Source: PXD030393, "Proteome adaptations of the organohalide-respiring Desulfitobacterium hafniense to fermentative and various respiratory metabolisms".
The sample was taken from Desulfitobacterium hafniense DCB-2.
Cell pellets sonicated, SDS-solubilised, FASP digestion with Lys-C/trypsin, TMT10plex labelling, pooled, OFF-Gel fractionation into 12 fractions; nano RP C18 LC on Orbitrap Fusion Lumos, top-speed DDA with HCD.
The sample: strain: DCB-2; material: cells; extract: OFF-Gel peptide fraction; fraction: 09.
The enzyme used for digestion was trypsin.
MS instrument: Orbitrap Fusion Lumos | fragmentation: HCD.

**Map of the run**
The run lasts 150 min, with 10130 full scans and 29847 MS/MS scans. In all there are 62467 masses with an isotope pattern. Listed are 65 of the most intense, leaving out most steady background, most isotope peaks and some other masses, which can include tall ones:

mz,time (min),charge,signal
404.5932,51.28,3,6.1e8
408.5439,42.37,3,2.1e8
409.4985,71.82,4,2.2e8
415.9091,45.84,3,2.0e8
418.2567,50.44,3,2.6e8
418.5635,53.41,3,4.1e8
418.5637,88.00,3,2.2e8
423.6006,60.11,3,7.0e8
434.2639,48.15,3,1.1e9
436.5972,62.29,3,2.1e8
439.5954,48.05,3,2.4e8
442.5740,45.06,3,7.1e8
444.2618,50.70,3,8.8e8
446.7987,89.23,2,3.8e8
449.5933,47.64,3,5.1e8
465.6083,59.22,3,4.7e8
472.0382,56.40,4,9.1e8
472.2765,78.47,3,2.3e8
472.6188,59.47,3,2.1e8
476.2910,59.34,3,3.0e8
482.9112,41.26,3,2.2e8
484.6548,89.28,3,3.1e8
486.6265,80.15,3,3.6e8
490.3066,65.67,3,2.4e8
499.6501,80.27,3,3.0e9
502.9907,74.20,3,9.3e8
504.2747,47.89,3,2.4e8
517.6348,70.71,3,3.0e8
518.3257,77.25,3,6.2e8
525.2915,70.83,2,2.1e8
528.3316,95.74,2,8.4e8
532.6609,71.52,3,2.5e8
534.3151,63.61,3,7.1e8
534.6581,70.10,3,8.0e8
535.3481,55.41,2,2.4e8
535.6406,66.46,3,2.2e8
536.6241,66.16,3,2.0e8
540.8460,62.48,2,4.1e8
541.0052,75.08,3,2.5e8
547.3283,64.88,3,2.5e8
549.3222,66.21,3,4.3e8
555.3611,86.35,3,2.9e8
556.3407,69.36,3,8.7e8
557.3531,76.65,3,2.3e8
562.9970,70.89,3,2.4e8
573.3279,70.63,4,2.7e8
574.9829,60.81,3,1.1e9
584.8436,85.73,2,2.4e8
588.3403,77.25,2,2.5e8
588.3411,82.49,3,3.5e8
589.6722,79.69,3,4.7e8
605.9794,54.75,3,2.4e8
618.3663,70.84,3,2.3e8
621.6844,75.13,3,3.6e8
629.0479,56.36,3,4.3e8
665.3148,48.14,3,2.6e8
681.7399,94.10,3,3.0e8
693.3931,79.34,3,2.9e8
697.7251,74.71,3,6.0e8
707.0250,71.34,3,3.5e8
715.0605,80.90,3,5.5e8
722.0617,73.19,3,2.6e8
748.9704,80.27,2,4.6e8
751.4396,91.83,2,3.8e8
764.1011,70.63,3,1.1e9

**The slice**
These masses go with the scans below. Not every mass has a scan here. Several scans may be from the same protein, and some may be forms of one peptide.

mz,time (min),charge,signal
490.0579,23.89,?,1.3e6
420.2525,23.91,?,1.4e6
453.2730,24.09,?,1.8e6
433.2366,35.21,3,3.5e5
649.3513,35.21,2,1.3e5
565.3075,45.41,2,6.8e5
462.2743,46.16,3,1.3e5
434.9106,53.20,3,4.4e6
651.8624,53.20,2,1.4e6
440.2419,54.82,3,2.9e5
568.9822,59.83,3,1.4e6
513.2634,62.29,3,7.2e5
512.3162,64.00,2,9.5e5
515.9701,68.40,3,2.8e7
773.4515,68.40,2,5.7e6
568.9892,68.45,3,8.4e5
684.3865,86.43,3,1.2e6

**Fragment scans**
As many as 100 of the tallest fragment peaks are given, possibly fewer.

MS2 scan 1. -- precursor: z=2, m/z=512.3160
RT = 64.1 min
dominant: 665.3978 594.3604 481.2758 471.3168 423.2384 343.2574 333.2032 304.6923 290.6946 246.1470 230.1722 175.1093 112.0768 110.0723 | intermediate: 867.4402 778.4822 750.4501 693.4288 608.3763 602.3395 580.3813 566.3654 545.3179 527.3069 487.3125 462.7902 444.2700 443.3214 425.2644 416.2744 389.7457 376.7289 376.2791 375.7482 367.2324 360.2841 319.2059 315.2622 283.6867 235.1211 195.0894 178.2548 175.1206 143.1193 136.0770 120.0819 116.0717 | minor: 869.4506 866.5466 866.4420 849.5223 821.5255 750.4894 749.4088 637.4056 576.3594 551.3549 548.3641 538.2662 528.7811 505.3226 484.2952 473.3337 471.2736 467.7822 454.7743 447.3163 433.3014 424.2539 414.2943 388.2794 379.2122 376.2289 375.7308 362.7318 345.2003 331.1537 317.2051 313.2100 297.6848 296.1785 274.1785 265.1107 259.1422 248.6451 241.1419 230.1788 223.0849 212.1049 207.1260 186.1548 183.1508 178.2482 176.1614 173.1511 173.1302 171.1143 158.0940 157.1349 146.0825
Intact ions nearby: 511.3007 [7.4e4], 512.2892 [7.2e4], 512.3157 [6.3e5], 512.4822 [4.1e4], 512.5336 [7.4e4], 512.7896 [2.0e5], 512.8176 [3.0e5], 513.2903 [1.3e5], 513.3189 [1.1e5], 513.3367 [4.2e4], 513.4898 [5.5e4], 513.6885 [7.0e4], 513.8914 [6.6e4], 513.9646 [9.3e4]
Sequence: unassigned

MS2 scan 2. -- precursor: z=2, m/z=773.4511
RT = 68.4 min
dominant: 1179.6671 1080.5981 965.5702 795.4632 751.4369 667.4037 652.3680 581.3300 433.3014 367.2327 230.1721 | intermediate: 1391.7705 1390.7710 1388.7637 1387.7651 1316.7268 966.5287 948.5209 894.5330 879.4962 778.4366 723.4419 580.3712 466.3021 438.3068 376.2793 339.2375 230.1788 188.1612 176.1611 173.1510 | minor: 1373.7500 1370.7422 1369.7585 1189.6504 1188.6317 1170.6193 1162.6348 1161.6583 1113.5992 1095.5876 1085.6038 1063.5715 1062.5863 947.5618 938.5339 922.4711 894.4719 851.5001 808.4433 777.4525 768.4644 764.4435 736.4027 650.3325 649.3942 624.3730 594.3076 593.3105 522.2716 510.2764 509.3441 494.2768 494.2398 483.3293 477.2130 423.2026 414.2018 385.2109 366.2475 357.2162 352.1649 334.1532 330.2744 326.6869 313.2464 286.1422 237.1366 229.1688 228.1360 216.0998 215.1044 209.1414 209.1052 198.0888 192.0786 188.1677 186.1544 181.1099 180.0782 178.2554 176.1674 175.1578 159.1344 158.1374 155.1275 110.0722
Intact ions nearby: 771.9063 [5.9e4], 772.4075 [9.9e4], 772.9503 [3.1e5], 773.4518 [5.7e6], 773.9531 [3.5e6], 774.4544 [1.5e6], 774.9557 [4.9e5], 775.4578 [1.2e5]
Sequence: (tmt)-HVDAVQSFGK(tmt)
Chance of being right: 99%
Protein: Cysteine desulfurase IscS (iscS, B8FQR1)
Peaks accounted for:
m/z 376.2793: y1
m/z 433.3014: y2
m/z 580.3712: y3
m/z 667.4037: y4
m/z 795.4632: y5
m/z 894.5330: y6
m/z 965.5702: y7
m/z 1080.5981: y8
m/z 1179.6671: y9
m/z 367.2327: b1
m/z 466.3021: b2
m/z 581.3300: b3
m/z 652.3680: b4
m/z 751.4369: b5
m/z 879.4962: b6
m/z 966.5287: b7
m/z 1113.5992: b8
m/z 1170.6193: b9
m/z 649.3942: y4-H2O
m/z 777.4525: y5-H2O
m/z 778.4366: y5-NH3
m/z 947.5618: y7-H2O
m/z 1062.5863: y8-H2O
m/z 1063.5715: y8-NH3
m/z 1161.6583: y9-H2O
m/z 1162.6348: y9-NH3
m/z 948.5209: b7-H2O
m/z 1095.5876: b8-H2O
m/z 339.2375: a1
m/z 438.3068: a2
m/z 624.3730: a4
m/z 723.4419: a5
m/z 851.5001: a6
m/z 938.5339: a7
m/z 1085.6038: a8
m/z 764.4435: precursor-H2O^2+
m/z 198.0888: internal-QS-H2O
m/z 215.1044: internal-VD
m/z 216.0998: internal-QS
m/z 228.1360: internal-VQ
m/z 286.1422: internal-VDA
m/z 385.2109: internal-VDAV
m/z 414.2018: internal-DAVQ
m/z 110.0722: imm(H)
m/z 230.1721: intact tag

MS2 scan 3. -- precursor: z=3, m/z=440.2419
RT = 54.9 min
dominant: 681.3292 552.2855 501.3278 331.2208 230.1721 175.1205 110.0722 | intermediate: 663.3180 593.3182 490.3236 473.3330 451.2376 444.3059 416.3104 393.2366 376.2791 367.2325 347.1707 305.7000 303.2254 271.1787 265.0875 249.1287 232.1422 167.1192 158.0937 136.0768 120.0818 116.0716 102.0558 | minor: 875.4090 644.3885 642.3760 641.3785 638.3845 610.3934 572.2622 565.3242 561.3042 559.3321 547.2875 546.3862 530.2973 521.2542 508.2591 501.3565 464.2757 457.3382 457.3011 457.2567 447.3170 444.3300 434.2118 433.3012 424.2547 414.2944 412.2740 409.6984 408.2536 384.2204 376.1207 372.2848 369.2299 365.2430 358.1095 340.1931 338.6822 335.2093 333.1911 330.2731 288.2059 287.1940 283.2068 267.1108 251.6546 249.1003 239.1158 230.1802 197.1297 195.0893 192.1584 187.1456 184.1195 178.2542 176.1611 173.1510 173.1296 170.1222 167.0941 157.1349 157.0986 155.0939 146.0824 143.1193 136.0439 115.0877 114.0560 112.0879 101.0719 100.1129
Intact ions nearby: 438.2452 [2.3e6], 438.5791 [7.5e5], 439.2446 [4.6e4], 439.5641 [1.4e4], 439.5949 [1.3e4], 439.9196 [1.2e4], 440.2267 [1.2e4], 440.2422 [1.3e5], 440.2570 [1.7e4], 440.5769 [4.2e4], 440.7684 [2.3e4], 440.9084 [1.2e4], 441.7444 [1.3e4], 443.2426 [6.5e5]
Sequence: (tmt)-TLGHETM(diox)LR
Chance of being right: 90%
Protein: Peptidase M24 (Dhaf_2855, B8FXF9)
Peaks accounted for:
m/z 175.1205: y1
m/z 288.2059: y2
m/z 451.2376: y3
m/z 552.2855: y4
m/z 681.3292: y5
m/z 409.6984: y6^2+
m/z 875.4090: y7
m/z 331.2208: b1
m/z 444.3059: b2
m/z 501.3278: b3
m/z 638.3845: b4
m/z 384.2204: b5^2+
m/z 158.0937: y1-NH3
m/z 271.1787: y2-NH3
m/z 434.2118: y3-NH3
m/z 663.3180: y5-H2O
m/z 303.2254: a1
m/z 416.3104: a2
m/z 473.3330: a3
m/z 610.3934: a4
m/z 167.0941: internal-GH-CO
m/z 195.0893: internal-GH
m/z 239.1158: internal-HE-CO
m/z 249.1003: internal-HE-H2O
m/z 265.0875: internal-TM(diox)
m/z 267.1108: internal-HE
m/z 102.0558: imm(E)
m/z 110.0722: imm(H)
m/z 112.0879: imm(R-NH3)
m/z 230.1721: intact tag

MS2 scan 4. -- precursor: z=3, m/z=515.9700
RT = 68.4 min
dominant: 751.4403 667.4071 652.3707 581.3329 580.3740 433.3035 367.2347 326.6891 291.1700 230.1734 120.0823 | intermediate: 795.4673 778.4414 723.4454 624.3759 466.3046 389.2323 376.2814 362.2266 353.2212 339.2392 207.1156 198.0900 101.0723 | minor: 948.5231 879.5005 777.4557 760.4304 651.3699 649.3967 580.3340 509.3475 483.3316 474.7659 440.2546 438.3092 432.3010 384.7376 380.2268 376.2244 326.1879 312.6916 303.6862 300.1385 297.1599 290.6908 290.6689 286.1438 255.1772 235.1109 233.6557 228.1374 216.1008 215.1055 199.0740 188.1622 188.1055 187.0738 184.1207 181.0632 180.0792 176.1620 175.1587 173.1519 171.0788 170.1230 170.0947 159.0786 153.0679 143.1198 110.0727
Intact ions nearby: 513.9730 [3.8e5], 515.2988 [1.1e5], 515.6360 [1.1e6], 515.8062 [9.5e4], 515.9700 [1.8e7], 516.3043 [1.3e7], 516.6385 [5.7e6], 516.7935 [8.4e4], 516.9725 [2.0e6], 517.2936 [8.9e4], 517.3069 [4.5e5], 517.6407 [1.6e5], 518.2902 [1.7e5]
Same neutral mass as scan 2, in a different charge state and at about the same time. Recurring here: that scan's b4, b5, b6, y1, y2, y3, y4 and y5.
Sequence: (tmt)-HVDAVQSFGK(tmt)
Chance of being right: 99%
Protein: Cysteine desulfurase IscS (iscS, B8FQR1)
Peaks accounted for:
m/z 376.2814: y1
m/z 433.3035: y2
m/z 580.3740: y3
m/z 290.6908: y3^2+
m/z 667.4071: y4
m/z 795.4673: y5
m/z 367.2347: b1
m/z 184.1207: b1^2+
m/z 466.3046: b2
m/z 233.6557: b2^2+
m/z 581.3329: b3
m/z 291.1700: b3^2+
m/z 652.3707: b4
m/z 326.6891: b4^2+
m/z 751.4403: b5
m/z 376.2244: b5^2+
m/z 879.5005: b6
m/z 440.2546: b6^2+
m/z 649.3967: y4-H2O
m/z 777.4557: y5-H2O
m/z 778.4414: y5-NH3
m/z 389.2323: y5-H2O^2+
m/z 948.5231: b7-H2O
m/z 474.7659: b7-H2O^2+
m/z 339.2392: a1
m/z 438.3092: a2
m/z 624.3759: a4
m/z 723.4454: a5
m/z 159.0786: internal-DA-CO
m/z 187.0738: internal-DA
m/z 188.1055: internal-QS-CO
m/z 198.0900: internal-QS-H2O
m/z 207.1156: internal-SF-CO
m/z 215.1055: internal-VD
m/z 216.1008: internal-QS
m/z 228.1374: internal-VQ
m/z 235.1109: internal-SF
m/z 286.1438: internal-VDA
m/z 101.0723: imm(Q)
m/z 110.0727: imm(H)
m/z 120.0823: imm(F)
m/z 230.1734: intact tag

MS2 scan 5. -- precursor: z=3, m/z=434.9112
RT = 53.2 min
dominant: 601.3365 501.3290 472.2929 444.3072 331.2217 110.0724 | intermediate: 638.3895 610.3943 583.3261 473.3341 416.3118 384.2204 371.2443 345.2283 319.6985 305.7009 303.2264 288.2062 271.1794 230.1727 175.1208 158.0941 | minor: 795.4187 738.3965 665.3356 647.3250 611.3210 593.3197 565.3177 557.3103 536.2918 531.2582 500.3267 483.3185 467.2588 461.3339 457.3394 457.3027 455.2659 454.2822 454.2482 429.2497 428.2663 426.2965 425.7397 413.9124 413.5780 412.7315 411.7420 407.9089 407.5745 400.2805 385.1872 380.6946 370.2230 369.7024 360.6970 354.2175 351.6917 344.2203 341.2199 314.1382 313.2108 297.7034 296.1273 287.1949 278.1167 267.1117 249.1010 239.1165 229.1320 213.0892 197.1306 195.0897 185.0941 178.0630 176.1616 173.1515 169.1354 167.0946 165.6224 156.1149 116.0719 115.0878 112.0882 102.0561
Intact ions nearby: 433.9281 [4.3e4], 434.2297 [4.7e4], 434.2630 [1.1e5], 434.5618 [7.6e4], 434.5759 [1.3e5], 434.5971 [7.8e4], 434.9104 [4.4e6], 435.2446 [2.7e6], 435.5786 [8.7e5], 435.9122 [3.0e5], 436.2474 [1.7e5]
Compared with scan 3, the neutral mass is about 15.99 Da lighter. The peaks in common include scan 3's b1, b2, b3, b4, b5^2+, y1 and y2. Moved by the same mass: that scan's y4 to 536.2918, y5 to 665.3356.
Sequence: (tmt)-TLGHETM(ox)LR
Chance of being right: 99%
Protein: Peptidase M24 (Dhaf_2855, B8FXF9)
Peaks accounted for:
m/z 175.1208: y1
m/z 288.2062: y2
m/z 536.2918: y4
m/z 665.3356: y5
m/z 331.2217: b1
m/z 444.3072: b2
m/z 501.3290: b3
m/z 638.3895: b4
m/z 319.6985: b4^2+
m/z 384.2204: b5^2+
m/z 158.0941: y1-NH3
m/z 271.1794: y2-NH3
m/z 371.2443: y3-CH4SO
m/z 472.2929: y4-CH4SO
m/z 601.3365: y5-CH4SO
m/z 647.3250: y5-H2O
m/z 738.3965: y6-CH4SO
m/z 795.4187: y7-CH4SO
m/z 426.2965: b2-H2O
m/z 483.3185: b3-H2O
m/z 425.7397: b6-H2O^2+
m/z 303.2264: a1
m/z 416.3118: a2
m/z 473.3341: a3
m/z 610.3943: a4
m/z 413.5780: precursor-CH4SO^3+
m/z 167.0946: internal-GH-CO
m/z 195.0897: internal-GH
m/z 239.1165: internal-HE-CO
m/z 249.1010: internal-HE-H2O
m/z 267.1117: internal-HE
m/z 102.0561: imm(E)
m/z 110.0724: imm(H)
m/z 112.0882: imm(R-NH3)
m/z 230.1727: intact tag
m/z 413.9124: precursor-CH4SO^3+ iso1

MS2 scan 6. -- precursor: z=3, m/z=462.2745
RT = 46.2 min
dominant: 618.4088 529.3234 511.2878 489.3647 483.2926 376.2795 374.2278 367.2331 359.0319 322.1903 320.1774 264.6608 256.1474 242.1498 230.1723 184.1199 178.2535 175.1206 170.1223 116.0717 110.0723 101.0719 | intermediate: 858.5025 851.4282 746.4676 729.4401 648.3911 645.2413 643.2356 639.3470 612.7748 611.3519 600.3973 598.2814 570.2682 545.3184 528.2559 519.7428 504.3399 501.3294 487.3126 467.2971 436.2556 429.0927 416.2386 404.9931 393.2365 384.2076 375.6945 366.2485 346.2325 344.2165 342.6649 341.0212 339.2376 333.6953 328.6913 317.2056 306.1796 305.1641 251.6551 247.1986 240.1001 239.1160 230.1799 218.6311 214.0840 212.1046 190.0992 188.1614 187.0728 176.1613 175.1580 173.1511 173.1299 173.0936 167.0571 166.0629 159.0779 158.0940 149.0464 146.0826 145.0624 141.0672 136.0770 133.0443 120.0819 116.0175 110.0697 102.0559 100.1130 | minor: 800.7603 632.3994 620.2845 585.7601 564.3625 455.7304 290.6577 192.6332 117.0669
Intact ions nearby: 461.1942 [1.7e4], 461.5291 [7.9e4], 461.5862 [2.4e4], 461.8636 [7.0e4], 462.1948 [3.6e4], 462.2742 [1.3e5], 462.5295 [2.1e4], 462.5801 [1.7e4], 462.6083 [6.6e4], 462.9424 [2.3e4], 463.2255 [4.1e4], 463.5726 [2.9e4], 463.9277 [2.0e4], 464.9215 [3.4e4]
Sequence: (tmt)-SGHQQELK(tmt)
Chance of being right: 99%
Protein: GHMP kinase (Dhaf_1308, B8G246)
Peaks accounted for:
m/z 376.2795: y1
m/z 489.3647: y2
m/z 618.4088: y3
m/z 746.4676: y4
m/z 317.2056: b1
m/z 374.2278: b2
m/z 511.2878: b3
m/z 256.1474: b3^2+
m/z 639.3470: b4
m/z 320.1774: b4^2+
m/z 384.2076: b5^2+
m/z 600.3973: y3-H2O
m/z 729.4401: y4-NH3
m/z 375.6945: b5-NH3^2+
m/z 346.2325: a2
m/z 483.2926: a3
m/z 611.3519: a4
m/z 101.0719: imm(Q)
m/z 102.0559: imm(E)
m/z 110.0723: imm(H)
m/z 230.1723: intact tag

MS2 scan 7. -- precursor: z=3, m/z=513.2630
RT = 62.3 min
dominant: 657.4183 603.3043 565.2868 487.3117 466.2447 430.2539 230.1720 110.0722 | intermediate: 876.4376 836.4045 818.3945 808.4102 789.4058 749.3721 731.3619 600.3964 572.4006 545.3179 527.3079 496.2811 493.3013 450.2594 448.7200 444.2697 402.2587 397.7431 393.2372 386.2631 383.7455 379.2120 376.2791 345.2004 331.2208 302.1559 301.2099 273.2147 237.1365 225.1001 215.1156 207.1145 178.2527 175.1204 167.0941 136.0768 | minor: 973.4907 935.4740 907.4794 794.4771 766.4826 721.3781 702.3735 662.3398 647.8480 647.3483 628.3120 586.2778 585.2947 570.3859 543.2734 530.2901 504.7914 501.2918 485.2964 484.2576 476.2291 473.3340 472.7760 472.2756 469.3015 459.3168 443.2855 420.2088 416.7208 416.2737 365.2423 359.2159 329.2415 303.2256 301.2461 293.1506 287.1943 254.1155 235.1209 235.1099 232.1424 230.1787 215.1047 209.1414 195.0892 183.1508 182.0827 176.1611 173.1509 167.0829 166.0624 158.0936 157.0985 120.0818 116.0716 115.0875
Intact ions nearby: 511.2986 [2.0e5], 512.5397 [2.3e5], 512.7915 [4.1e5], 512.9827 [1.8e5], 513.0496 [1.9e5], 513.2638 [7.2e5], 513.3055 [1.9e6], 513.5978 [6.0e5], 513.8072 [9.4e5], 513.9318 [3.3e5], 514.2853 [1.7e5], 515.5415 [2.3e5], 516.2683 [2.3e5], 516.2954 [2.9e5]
Sequence: (tmt)-YGN(deam)PSSVHSFGR
Chance of being right: 99%
Protein: Cysteine desulfurase IscS (iscS, B8FQR1)
Peaks accounted for:
m/z 175.1204: y1
m/z 232.1424: y2
m/z 379.2120: y3
m/z 466.2447: y4
m/z 603.3043: y5
m/z 302.1559: y5^2+
m/z 702.3735: y6
m/z 789.4058: y7
m/z 876.4376: y8
m/z 973.4907: y9
m/z 393.2372: b1
m/z 450.2594: b2
m/z 565.2868: b3
m/z 662.3398: b4
m/z 749.3721: b5
m/z 836.4045: b6
m/z 935.4740: b7
m/z 158.0936: y1-NH3
m/z 215.1156: y2-NH3
m/z 585.2947: y5-H2O
m/z 586.2778: y5-NH3
m/z 293.1506: y5-H2O^2+
m/z 731.3619: b5-H2O
m/z 818.3945: b6-H2O
m/z 365.2423: a1
m/z 721.3781: a5
m/z 808.4102: a6
m/z 907.4794: a7
m/z 207.1145: internal-SF-CO
m/z 209.1414: internal-VH-CO
m/z 225.1001: internal-HS
m/z 235.1099: internal-SF
m/z 237.1365: internal-VH
m/z 110.0722: imm(H)
m/z 120.0818: imm(F)
m/z 136.0768: imm(Y)
m/z 230.1720: intact tag

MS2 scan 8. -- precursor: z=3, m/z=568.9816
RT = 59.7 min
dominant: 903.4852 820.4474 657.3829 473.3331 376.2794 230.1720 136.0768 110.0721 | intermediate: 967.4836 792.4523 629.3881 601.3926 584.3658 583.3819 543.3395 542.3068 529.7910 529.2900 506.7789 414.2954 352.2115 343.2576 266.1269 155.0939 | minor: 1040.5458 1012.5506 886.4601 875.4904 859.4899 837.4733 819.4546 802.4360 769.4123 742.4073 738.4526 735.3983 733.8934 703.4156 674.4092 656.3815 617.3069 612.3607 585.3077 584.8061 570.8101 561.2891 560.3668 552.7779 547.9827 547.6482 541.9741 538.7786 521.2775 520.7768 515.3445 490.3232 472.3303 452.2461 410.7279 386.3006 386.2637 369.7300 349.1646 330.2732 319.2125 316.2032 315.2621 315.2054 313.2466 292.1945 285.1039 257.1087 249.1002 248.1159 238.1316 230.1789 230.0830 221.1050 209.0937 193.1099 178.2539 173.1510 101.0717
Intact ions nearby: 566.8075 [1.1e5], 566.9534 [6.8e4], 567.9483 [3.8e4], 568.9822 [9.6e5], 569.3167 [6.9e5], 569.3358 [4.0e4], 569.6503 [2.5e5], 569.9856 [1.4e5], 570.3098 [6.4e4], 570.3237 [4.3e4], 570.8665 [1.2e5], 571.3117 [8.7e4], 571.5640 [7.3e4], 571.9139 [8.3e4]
Sequence: (tmt)-LAQ(deam)NYM(ox)HQPK(tmt)
Chance of being right: 98%
Protein: ATP-dependent RNA helicase CshA (Dhaf_3118, B8G080)
Peaks accounted for:
m/z 376.2794: y1
m/z 473.3331: y2
m/z 601.3926: y3
m/z 738.4526: y4
m/z 369.7300: y4^2+
m/z 343.2576: b1
m/z 414.2954: b2
m/z 543.3395: b3
m/z 657.3829: b4
m/z 820.4474: b5
m/z 967.4836: b6
m/z 552.7779: b7^2+
m/z 583.3819: y3-H2O
m/z 584.3658: y3-NH3
m/z 802.4360: b5-H2O
m/z 903.4852: b6-CH4SO
m/z 1040.5458: b7-CH4SO
m/z 315.2621: a1
m/z 386.3006: a2
m/z 515.3445: a3
m/z 629.3881: a4
m/z 792.4523: a5
m/z 547.6482: precursor-CH4SO^3+
m/z 238.1316: internal-HQ-CO
m/z 257.1087: internal-M(ox)H-CO
m/z 266.1269: internal-HQ
m/z 285.1039: internal-M(ox)H
m/z 101.0717: imm(Q)
m/z 110.0721: imm(H)
m/z 136.0768: imm(Y)
m/z 230.1720: intact tag

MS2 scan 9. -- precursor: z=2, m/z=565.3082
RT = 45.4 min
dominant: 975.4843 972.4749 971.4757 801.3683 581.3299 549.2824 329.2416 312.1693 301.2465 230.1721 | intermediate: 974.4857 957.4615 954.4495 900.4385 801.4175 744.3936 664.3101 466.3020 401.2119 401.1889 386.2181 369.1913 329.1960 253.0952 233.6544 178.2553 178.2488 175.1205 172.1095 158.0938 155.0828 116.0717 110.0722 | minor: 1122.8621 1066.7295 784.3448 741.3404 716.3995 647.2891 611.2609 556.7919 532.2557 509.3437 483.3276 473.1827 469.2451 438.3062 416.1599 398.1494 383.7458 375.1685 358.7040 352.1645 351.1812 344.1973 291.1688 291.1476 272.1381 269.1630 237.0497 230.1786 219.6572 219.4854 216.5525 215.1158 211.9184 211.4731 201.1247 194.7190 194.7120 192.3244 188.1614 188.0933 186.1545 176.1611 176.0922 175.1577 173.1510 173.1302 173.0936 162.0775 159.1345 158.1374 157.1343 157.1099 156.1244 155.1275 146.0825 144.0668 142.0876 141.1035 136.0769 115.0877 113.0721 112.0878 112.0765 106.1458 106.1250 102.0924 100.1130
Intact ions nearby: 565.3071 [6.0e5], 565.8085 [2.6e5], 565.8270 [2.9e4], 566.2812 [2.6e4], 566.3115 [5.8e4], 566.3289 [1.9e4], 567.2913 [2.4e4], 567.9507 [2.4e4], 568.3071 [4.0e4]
Sequence: (tmt)-VHDYGPGR
Chance of being right: 99%
Protein: Cation diffusion facilitator family transporter (Dhaf_2381, B8FTH6)
Peaks accounted for:
m/z 175.1205: y1
m/z 329.1960: y3
m/z 386.2181: y4
m/z 549.2824: y5
m/z 664.3101: y6
m/z 801.3683: y7
m/z 401.1889: y7^2+
m/z 329.2416: b1
m/z 466.3020: b2
m/z 581.3299: b3
m/z 744.3936: b4
m/z 801.4175: b5
m/z 401.2119: b5^2+
m/z 157.1099: y1-H2O
m/z 158.0938: y1-NH3
m/z 215.1158: y2-NH3
m/z 312.1693: y3-NH3
m/z 369.1913: y4-NH3
m/z 532.2557: y5-NH3
m/z 647.2891: y6-NH3
m/z 784.3448: y7-NH3
m/z 469.2451: b7-H2O^2+
m/z 301.2465: a1
m/z 438.3062: a2
m/z 716.3995: a4
m/z 556.7919: precursor-NH3^2+
m/z 155.0828: internal-GP
m/z 253.0952: internal-HD
m/z 375.1685: internal-YGPG
m/z 416.1599: internal-HDY
m/z 473.1827: internal-HDYG
m/z 110.0722: imm(H)
m/z 112.0878: imm(R-NH3)
m/z 136.0769: imm(Y)
m/z 230.1721: intact tag

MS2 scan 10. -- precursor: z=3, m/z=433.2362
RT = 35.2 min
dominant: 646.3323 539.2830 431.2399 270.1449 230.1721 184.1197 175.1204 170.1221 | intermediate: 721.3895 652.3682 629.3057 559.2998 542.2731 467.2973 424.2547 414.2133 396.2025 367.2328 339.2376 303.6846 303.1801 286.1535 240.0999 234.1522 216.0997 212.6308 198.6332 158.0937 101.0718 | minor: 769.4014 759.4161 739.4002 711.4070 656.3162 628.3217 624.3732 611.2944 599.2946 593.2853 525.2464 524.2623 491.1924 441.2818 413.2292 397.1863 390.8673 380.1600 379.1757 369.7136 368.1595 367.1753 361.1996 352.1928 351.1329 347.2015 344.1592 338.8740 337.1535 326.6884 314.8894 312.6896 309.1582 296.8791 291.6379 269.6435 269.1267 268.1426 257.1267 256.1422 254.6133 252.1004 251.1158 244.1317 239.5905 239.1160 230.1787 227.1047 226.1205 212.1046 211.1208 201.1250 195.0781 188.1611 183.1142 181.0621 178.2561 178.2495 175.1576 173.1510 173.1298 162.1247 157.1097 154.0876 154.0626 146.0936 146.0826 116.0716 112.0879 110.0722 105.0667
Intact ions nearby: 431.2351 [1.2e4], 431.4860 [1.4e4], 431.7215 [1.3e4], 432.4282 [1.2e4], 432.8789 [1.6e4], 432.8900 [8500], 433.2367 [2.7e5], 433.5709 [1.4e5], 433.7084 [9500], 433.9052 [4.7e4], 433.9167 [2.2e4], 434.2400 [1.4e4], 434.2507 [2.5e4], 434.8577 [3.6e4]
Sequence: (tmt)-HGDLSQQQR
Chance of being right: 99%
Protein: ATP-dependent RNA helicase CshA (Dhaf_3118, B8G080)
Peaks accounted for:
m/z 175.1204: y1
m/z 303.1801: y2
m/z 431.2399: y3
m/z 559.2998: y4
m/z 646.3323: y5
m/z 759.4161: y6
m/z 367.2328: b1
m/z 184.1197: b1^2+
m/z 424.2547: b2
m/z 212.6308: b2^2+
m/z 539.2830: b3
m/z 270.1449: b3^2+
m/z 652.3682: b4
m/z 326.6884: b4^2+
m/z 739.4002: b5
m/z 157.1097: y1-H2O
m/z 158.0937: y1-NH3
m/z 286.1535: y2-NH3
m/z 413.2292: y3-H2O
m/z 414.2133: y3-NH3
m/z 542.2731: y4-NH3
m/z 628.3217: y5-H2O
m/z 629.3057: y5-NH3
m/z 721.3895: b5-H2O
m/z 361.1996: b5-H2O^2+
m/z 339.2376: a1
m/z 624.3732: a4
m/z 711.4070: a5
m/z 173.1298: internal-LS-CO
m/z 183.1142: internal-LS-H2O
m/z 201.1250: internal-LS
m/z 216.0997: internal-SQ
m/z 257.1267: internal-QQ
m/z 344.1592: internal-SQQ
m/z 101.0718: imm(Q)
m/z 110.0722: imm(H)
m/z 112.0879: imm(R-NH3)
m/z 230.1721: intact tag

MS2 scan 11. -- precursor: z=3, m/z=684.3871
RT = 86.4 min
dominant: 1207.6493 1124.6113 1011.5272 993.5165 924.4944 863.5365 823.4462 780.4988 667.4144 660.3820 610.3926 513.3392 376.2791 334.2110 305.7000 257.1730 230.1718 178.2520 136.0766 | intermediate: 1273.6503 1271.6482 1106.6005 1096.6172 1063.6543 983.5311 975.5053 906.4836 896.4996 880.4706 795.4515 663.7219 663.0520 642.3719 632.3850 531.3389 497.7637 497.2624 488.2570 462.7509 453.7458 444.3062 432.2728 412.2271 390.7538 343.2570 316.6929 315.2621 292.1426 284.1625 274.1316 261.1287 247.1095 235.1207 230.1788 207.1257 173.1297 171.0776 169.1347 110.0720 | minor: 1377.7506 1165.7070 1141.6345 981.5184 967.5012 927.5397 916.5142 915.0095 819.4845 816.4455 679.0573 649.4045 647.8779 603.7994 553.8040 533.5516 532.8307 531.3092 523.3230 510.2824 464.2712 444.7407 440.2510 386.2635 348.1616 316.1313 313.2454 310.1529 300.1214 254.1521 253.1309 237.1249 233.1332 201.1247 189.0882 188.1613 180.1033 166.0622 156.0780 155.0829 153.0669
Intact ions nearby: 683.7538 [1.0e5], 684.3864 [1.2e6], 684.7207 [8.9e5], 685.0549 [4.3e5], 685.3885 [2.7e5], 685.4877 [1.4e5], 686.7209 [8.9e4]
Sequence: (tmt)-LTSEYTSLM(ox)IGPHK(tmt)
Chance of being right: 99%
Protein: Cytoplasmic chaperone TorD family protein (Dhaf_2340, B8FTD7)
Peaks accounted for:
m/z 376.2791: y1
m/z 513.3392: y2
m/z 257.1730: y2^2+
m/z 610.3926: y3
m/z 305.7000: y3^2+
m/z 667.4144: y4
m/z 334.2110: y4^2+
m/z 780.4988: y5
m/z 390.7538: y5^2+
m/z 927.5397: y6
m/z 464.2712: y6^2+
m/z 343.2570: b1
m/z 444.3062: b2
m/z 531.3389: b3
m/z 660.3820: b4
m/z 823.4462: b5
m/z 924.4944: b6
m/z 1011.5272: b7
m/z 1124.6113: b8
m/z 1271.6482: b9
m/z 649.4045: y4-H2O
m/z 863.5365: y6-CH4SO
m/z 432.2728: y6-CH4SO^2+
m/z 1063.6543: y8-CH4SO
m/z 642.3719: b4-H2O
m/z 906.4836: b6-H2O
m/z 993.5165: b7-H2O
m/z 1106.6005: b8-H2O
m/z 1207.6493: b9-CH4SO
m/z 1377.7506: b11-CH4SO
m/z 315.2621: a1
m/z 632.3850: a4
m/z 795.4515: a5
m/z 896.4996: a6
m/z 983.5311: a7
m/z 1096.6172: a8
m/z 663.0520: precursor-CH4SO^3+
m/z 155.0829: internal-GP
m/z 171.0776: internal-TS-H2O
m/z 173.1297: internal-SL-CO
m/z 189.0882: internal-TS
m/z 201.1247: internal-SL
m/z 207.1257: internal-PH-CO
m/z 233.1332: internal-LM(ox)-CO
m/z 235.1207: internal-PH
m/z 261.1287: internal-LM(ox)
m/z 292.1426: internal-GPH
m/z 348.1616: internal-SLM(ox)
m/z 110.0720: imm(H)
m/z 136.0766: imm(Y)
m/z 230.1718: intact tag

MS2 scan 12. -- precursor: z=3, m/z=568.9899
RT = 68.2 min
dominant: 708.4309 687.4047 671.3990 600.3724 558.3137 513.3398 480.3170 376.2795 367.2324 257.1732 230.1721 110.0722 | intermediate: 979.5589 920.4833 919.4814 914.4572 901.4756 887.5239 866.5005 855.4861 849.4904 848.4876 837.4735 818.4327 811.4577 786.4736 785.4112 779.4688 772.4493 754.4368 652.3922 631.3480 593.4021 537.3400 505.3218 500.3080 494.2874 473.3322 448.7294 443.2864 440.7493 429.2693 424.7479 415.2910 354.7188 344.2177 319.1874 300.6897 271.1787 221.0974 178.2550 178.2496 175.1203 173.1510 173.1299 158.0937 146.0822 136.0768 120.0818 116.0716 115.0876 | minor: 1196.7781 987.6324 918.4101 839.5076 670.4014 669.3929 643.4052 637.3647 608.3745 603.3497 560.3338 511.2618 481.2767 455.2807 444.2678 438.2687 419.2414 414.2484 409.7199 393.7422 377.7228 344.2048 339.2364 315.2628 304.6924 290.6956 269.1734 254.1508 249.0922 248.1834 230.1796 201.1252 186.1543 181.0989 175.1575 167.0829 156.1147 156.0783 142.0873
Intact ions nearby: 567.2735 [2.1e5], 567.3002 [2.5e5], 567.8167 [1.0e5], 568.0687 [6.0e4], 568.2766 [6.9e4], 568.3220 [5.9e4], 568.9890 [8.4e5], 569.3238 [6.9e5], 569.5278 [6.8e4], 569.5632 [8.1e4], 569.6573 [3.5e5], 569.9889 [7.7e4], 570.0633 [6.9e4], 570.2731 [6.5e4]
Sequence: (tmt)-NVDLM(ox)TVSSHK(tmt)
Chance of being right: 99%
Protein: Cysteine desulfurase IscS (iscS, B8FQR1)
Peaks accounted for:
m/z 376.2795: y1
m/z 513.3398: y2
m/z 257.1732: y2^2+
m/z 600.3724: y3
m/z 300.6897: y3^2+
m/z 687.4047: y4
m/z 344.2048: y4^2+
m/z 786.4736: y5
m/z 393.7422: y5^2+
m/z 887.5239: y6
m/z 444.2678: y6^2+
m/z 344.2177: b1
m/z 443.2864: b2
m/z 558.3137: b3
m/z 671.3990: b4
m/z 818.4327: b5
m/z 919.4814: b6
m/z 669.3929: y4-H2O
m/z 754.4368: b5-CH4SO
m/z 855.4861: b6-CH4SO
m/z 901.4756: b6-H2O
m/z 415.2910: a2
m/z 643.4052: a4
m/z 173.1299: internal-TV-CO
m/z 201.1252: internal-TV
m/z 221.0974: internal-M(ox)T-CO
m/z 249.0922: internal-M(ox)T
m/z 110.0722: imm(H)
m/z 230.1721: intact tag
m/z 920.4833: b6 iso1

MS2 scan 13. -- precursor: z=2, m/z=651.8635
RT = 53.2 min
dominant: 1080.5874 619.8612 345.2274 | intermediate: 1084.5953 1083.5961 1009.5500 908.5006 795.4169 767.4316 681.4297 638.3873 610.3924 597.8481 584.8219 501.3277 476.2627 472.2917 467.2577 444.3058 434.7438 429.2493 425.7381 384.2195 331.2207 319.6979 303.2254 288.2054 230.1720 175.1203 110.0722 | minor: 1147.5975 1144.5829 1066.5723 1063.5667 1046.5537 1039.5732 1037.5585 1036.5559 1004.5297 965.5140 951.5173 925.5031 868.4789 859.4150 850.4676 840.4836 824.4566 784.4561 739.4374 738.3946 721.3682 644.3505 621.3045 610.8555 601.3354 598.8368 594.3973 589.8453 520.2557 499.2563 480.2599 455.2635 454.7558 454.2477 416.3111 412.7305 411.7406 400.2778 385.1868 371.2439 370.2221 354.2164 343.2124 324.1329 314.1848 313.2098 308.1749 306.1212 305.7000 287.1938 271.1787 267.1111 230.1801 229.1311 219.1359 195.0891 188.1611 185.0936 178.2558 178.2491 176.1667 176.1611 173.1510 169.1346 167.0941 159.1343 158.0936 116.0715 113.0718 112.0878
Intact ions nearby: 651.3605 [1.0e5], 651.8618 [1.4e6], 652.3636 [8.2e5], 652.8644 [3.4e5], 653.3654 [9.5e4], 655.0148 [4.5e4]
The same neutral mass as scan 5, at another charge and at about the same time. The peaks in common include scan 5's b1, b2, b3, b4, b4^2+, b5^2+, y1 and y2.
Sequence: (tmt)-TLGHETM(ox)LR
Chance of being right: 99%
Protein: Peptidase M24 (Dhaf_2855, B8FXF9)
Peaks accounted for:
m/z 175.1203: y1
m/z 288.2054: y2
m/z 859.4150: y7
m/z 331.2207: b1
m/z 444.3058: b2
m/z 501.3277: b3
m/z 638.3873: b4
m/z 319.6979: b4^2+
m/z 767.4316: b5
m/z 384.2195: b5^2+
m/z 868.4789: b6
m/z 434.7438: b6^2+
m/z 158.0936: y1-NH3
m/z 271.1787: y2-NH3
m/z 371.2439: y3-CH4SO
m/z 472.2917: y4-CH4SO
m/z 601.3354: y5-CH4SO
m/z 738.3946: y6-CH4SO
m/z 795.4169: y7-CH4SO
m/z 908.5006: y8-CH4SO
m/z 850.4676: b6-H2O
m/z 425.7381: b6-H2O^2+
m/z 951.5173: b7-CH4SO
m/z 499.2563: b7-H2O^2+
m/z 303.2254: a1
m/z 416.3111: a2
m/z 610.3924: a4
m/z 739.4374: a5
m/z 840.4836: a6
m/z 619.8612: precursor-CH4SO^2+
m/z 306.1212: internal-GHE-H2O
m/z 308.1749: internal-LGH
m/z 324.1329: internal-GHE
m/z 110.0722: imm(H)
m/z 112.0878: imm(R-NH3)
m/z 230.1720: intact tag

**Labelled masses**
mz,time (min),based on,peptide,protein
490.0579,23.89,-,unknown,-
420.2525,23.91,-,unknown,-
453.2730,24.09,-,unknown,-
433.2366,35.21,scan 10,(tmt)-HGDLSQQQR,ATP-dependent RNA helicase CshA (B8G080)
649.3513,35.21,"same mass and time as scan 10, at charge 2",(tmt)-HGDLSQQQR,ATP-dependent RNA helicase CshA (B8G080)
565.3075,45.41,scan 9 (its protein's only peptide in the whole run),(tmt)-VHDYGPGR,Cation diffusion facilitator family transporter (B8FTH6) (rests on one peptide)
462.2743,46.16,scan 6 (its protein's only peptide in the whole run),(tmt)-SGHQQELK(tmt),GHMP kinase (B8G246) (rests on one peptide)
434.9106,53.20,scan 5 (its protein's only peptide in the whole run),(tmt)-TLGHETM(ox)LR,Peptidase M24 (B8FXF9) (rests on one peptide)
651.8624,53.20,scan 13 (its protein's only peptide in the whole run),(tmt)-TLGHETM(ox)LR,Peptidase M24 (B8FXF9) (rests on one peptide)
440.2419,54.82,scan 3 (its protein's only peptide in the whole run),(tmt)-TLGHETM(diox)LR,Peptidase M24 (B8FXF9) (rests on one peptide)
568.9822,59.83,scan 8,(tmt)-LAQ(deam)NYM(ox)HQPK(tmt),ATP-dependent RNA helicase CshA (B8G080)
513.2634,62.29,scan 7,(tmt)-YGN(deam)PSSVHSFGR,iscS
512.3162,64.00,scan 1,unknown,-
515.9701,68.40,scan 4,(tmt)-HVDAVQSFGK(tmt),iscS
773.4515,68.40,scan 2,(tmt)-HVDAVQSFGK(tmt),iscS
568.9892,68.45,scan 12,(tmt)-NVDLM(ox)TVSSHK(tmt),iscS
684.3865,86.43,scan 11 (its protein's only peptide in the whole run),(tmt)-LTSEYTSLM(ox)IGPHK(tmt),Cytoplasmic chaperone TorD family protein (B8FTD7) (rests on one peptide)

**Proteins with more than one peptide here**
- Scans 2, 4, 7 and 12: 3 peptides of Cysteine desulfurase IscS (iscS, B8FQR1). These scans cover residues 30-41, 174-183 and 192-202 of its 400 residues.
- Scans 8 and 10: 2 peptides of ATP-dependent RNA helicase CshA (Dhaf_3118, B8G080). These scans cover residues 198-207 and 277-285 of its 530 residues.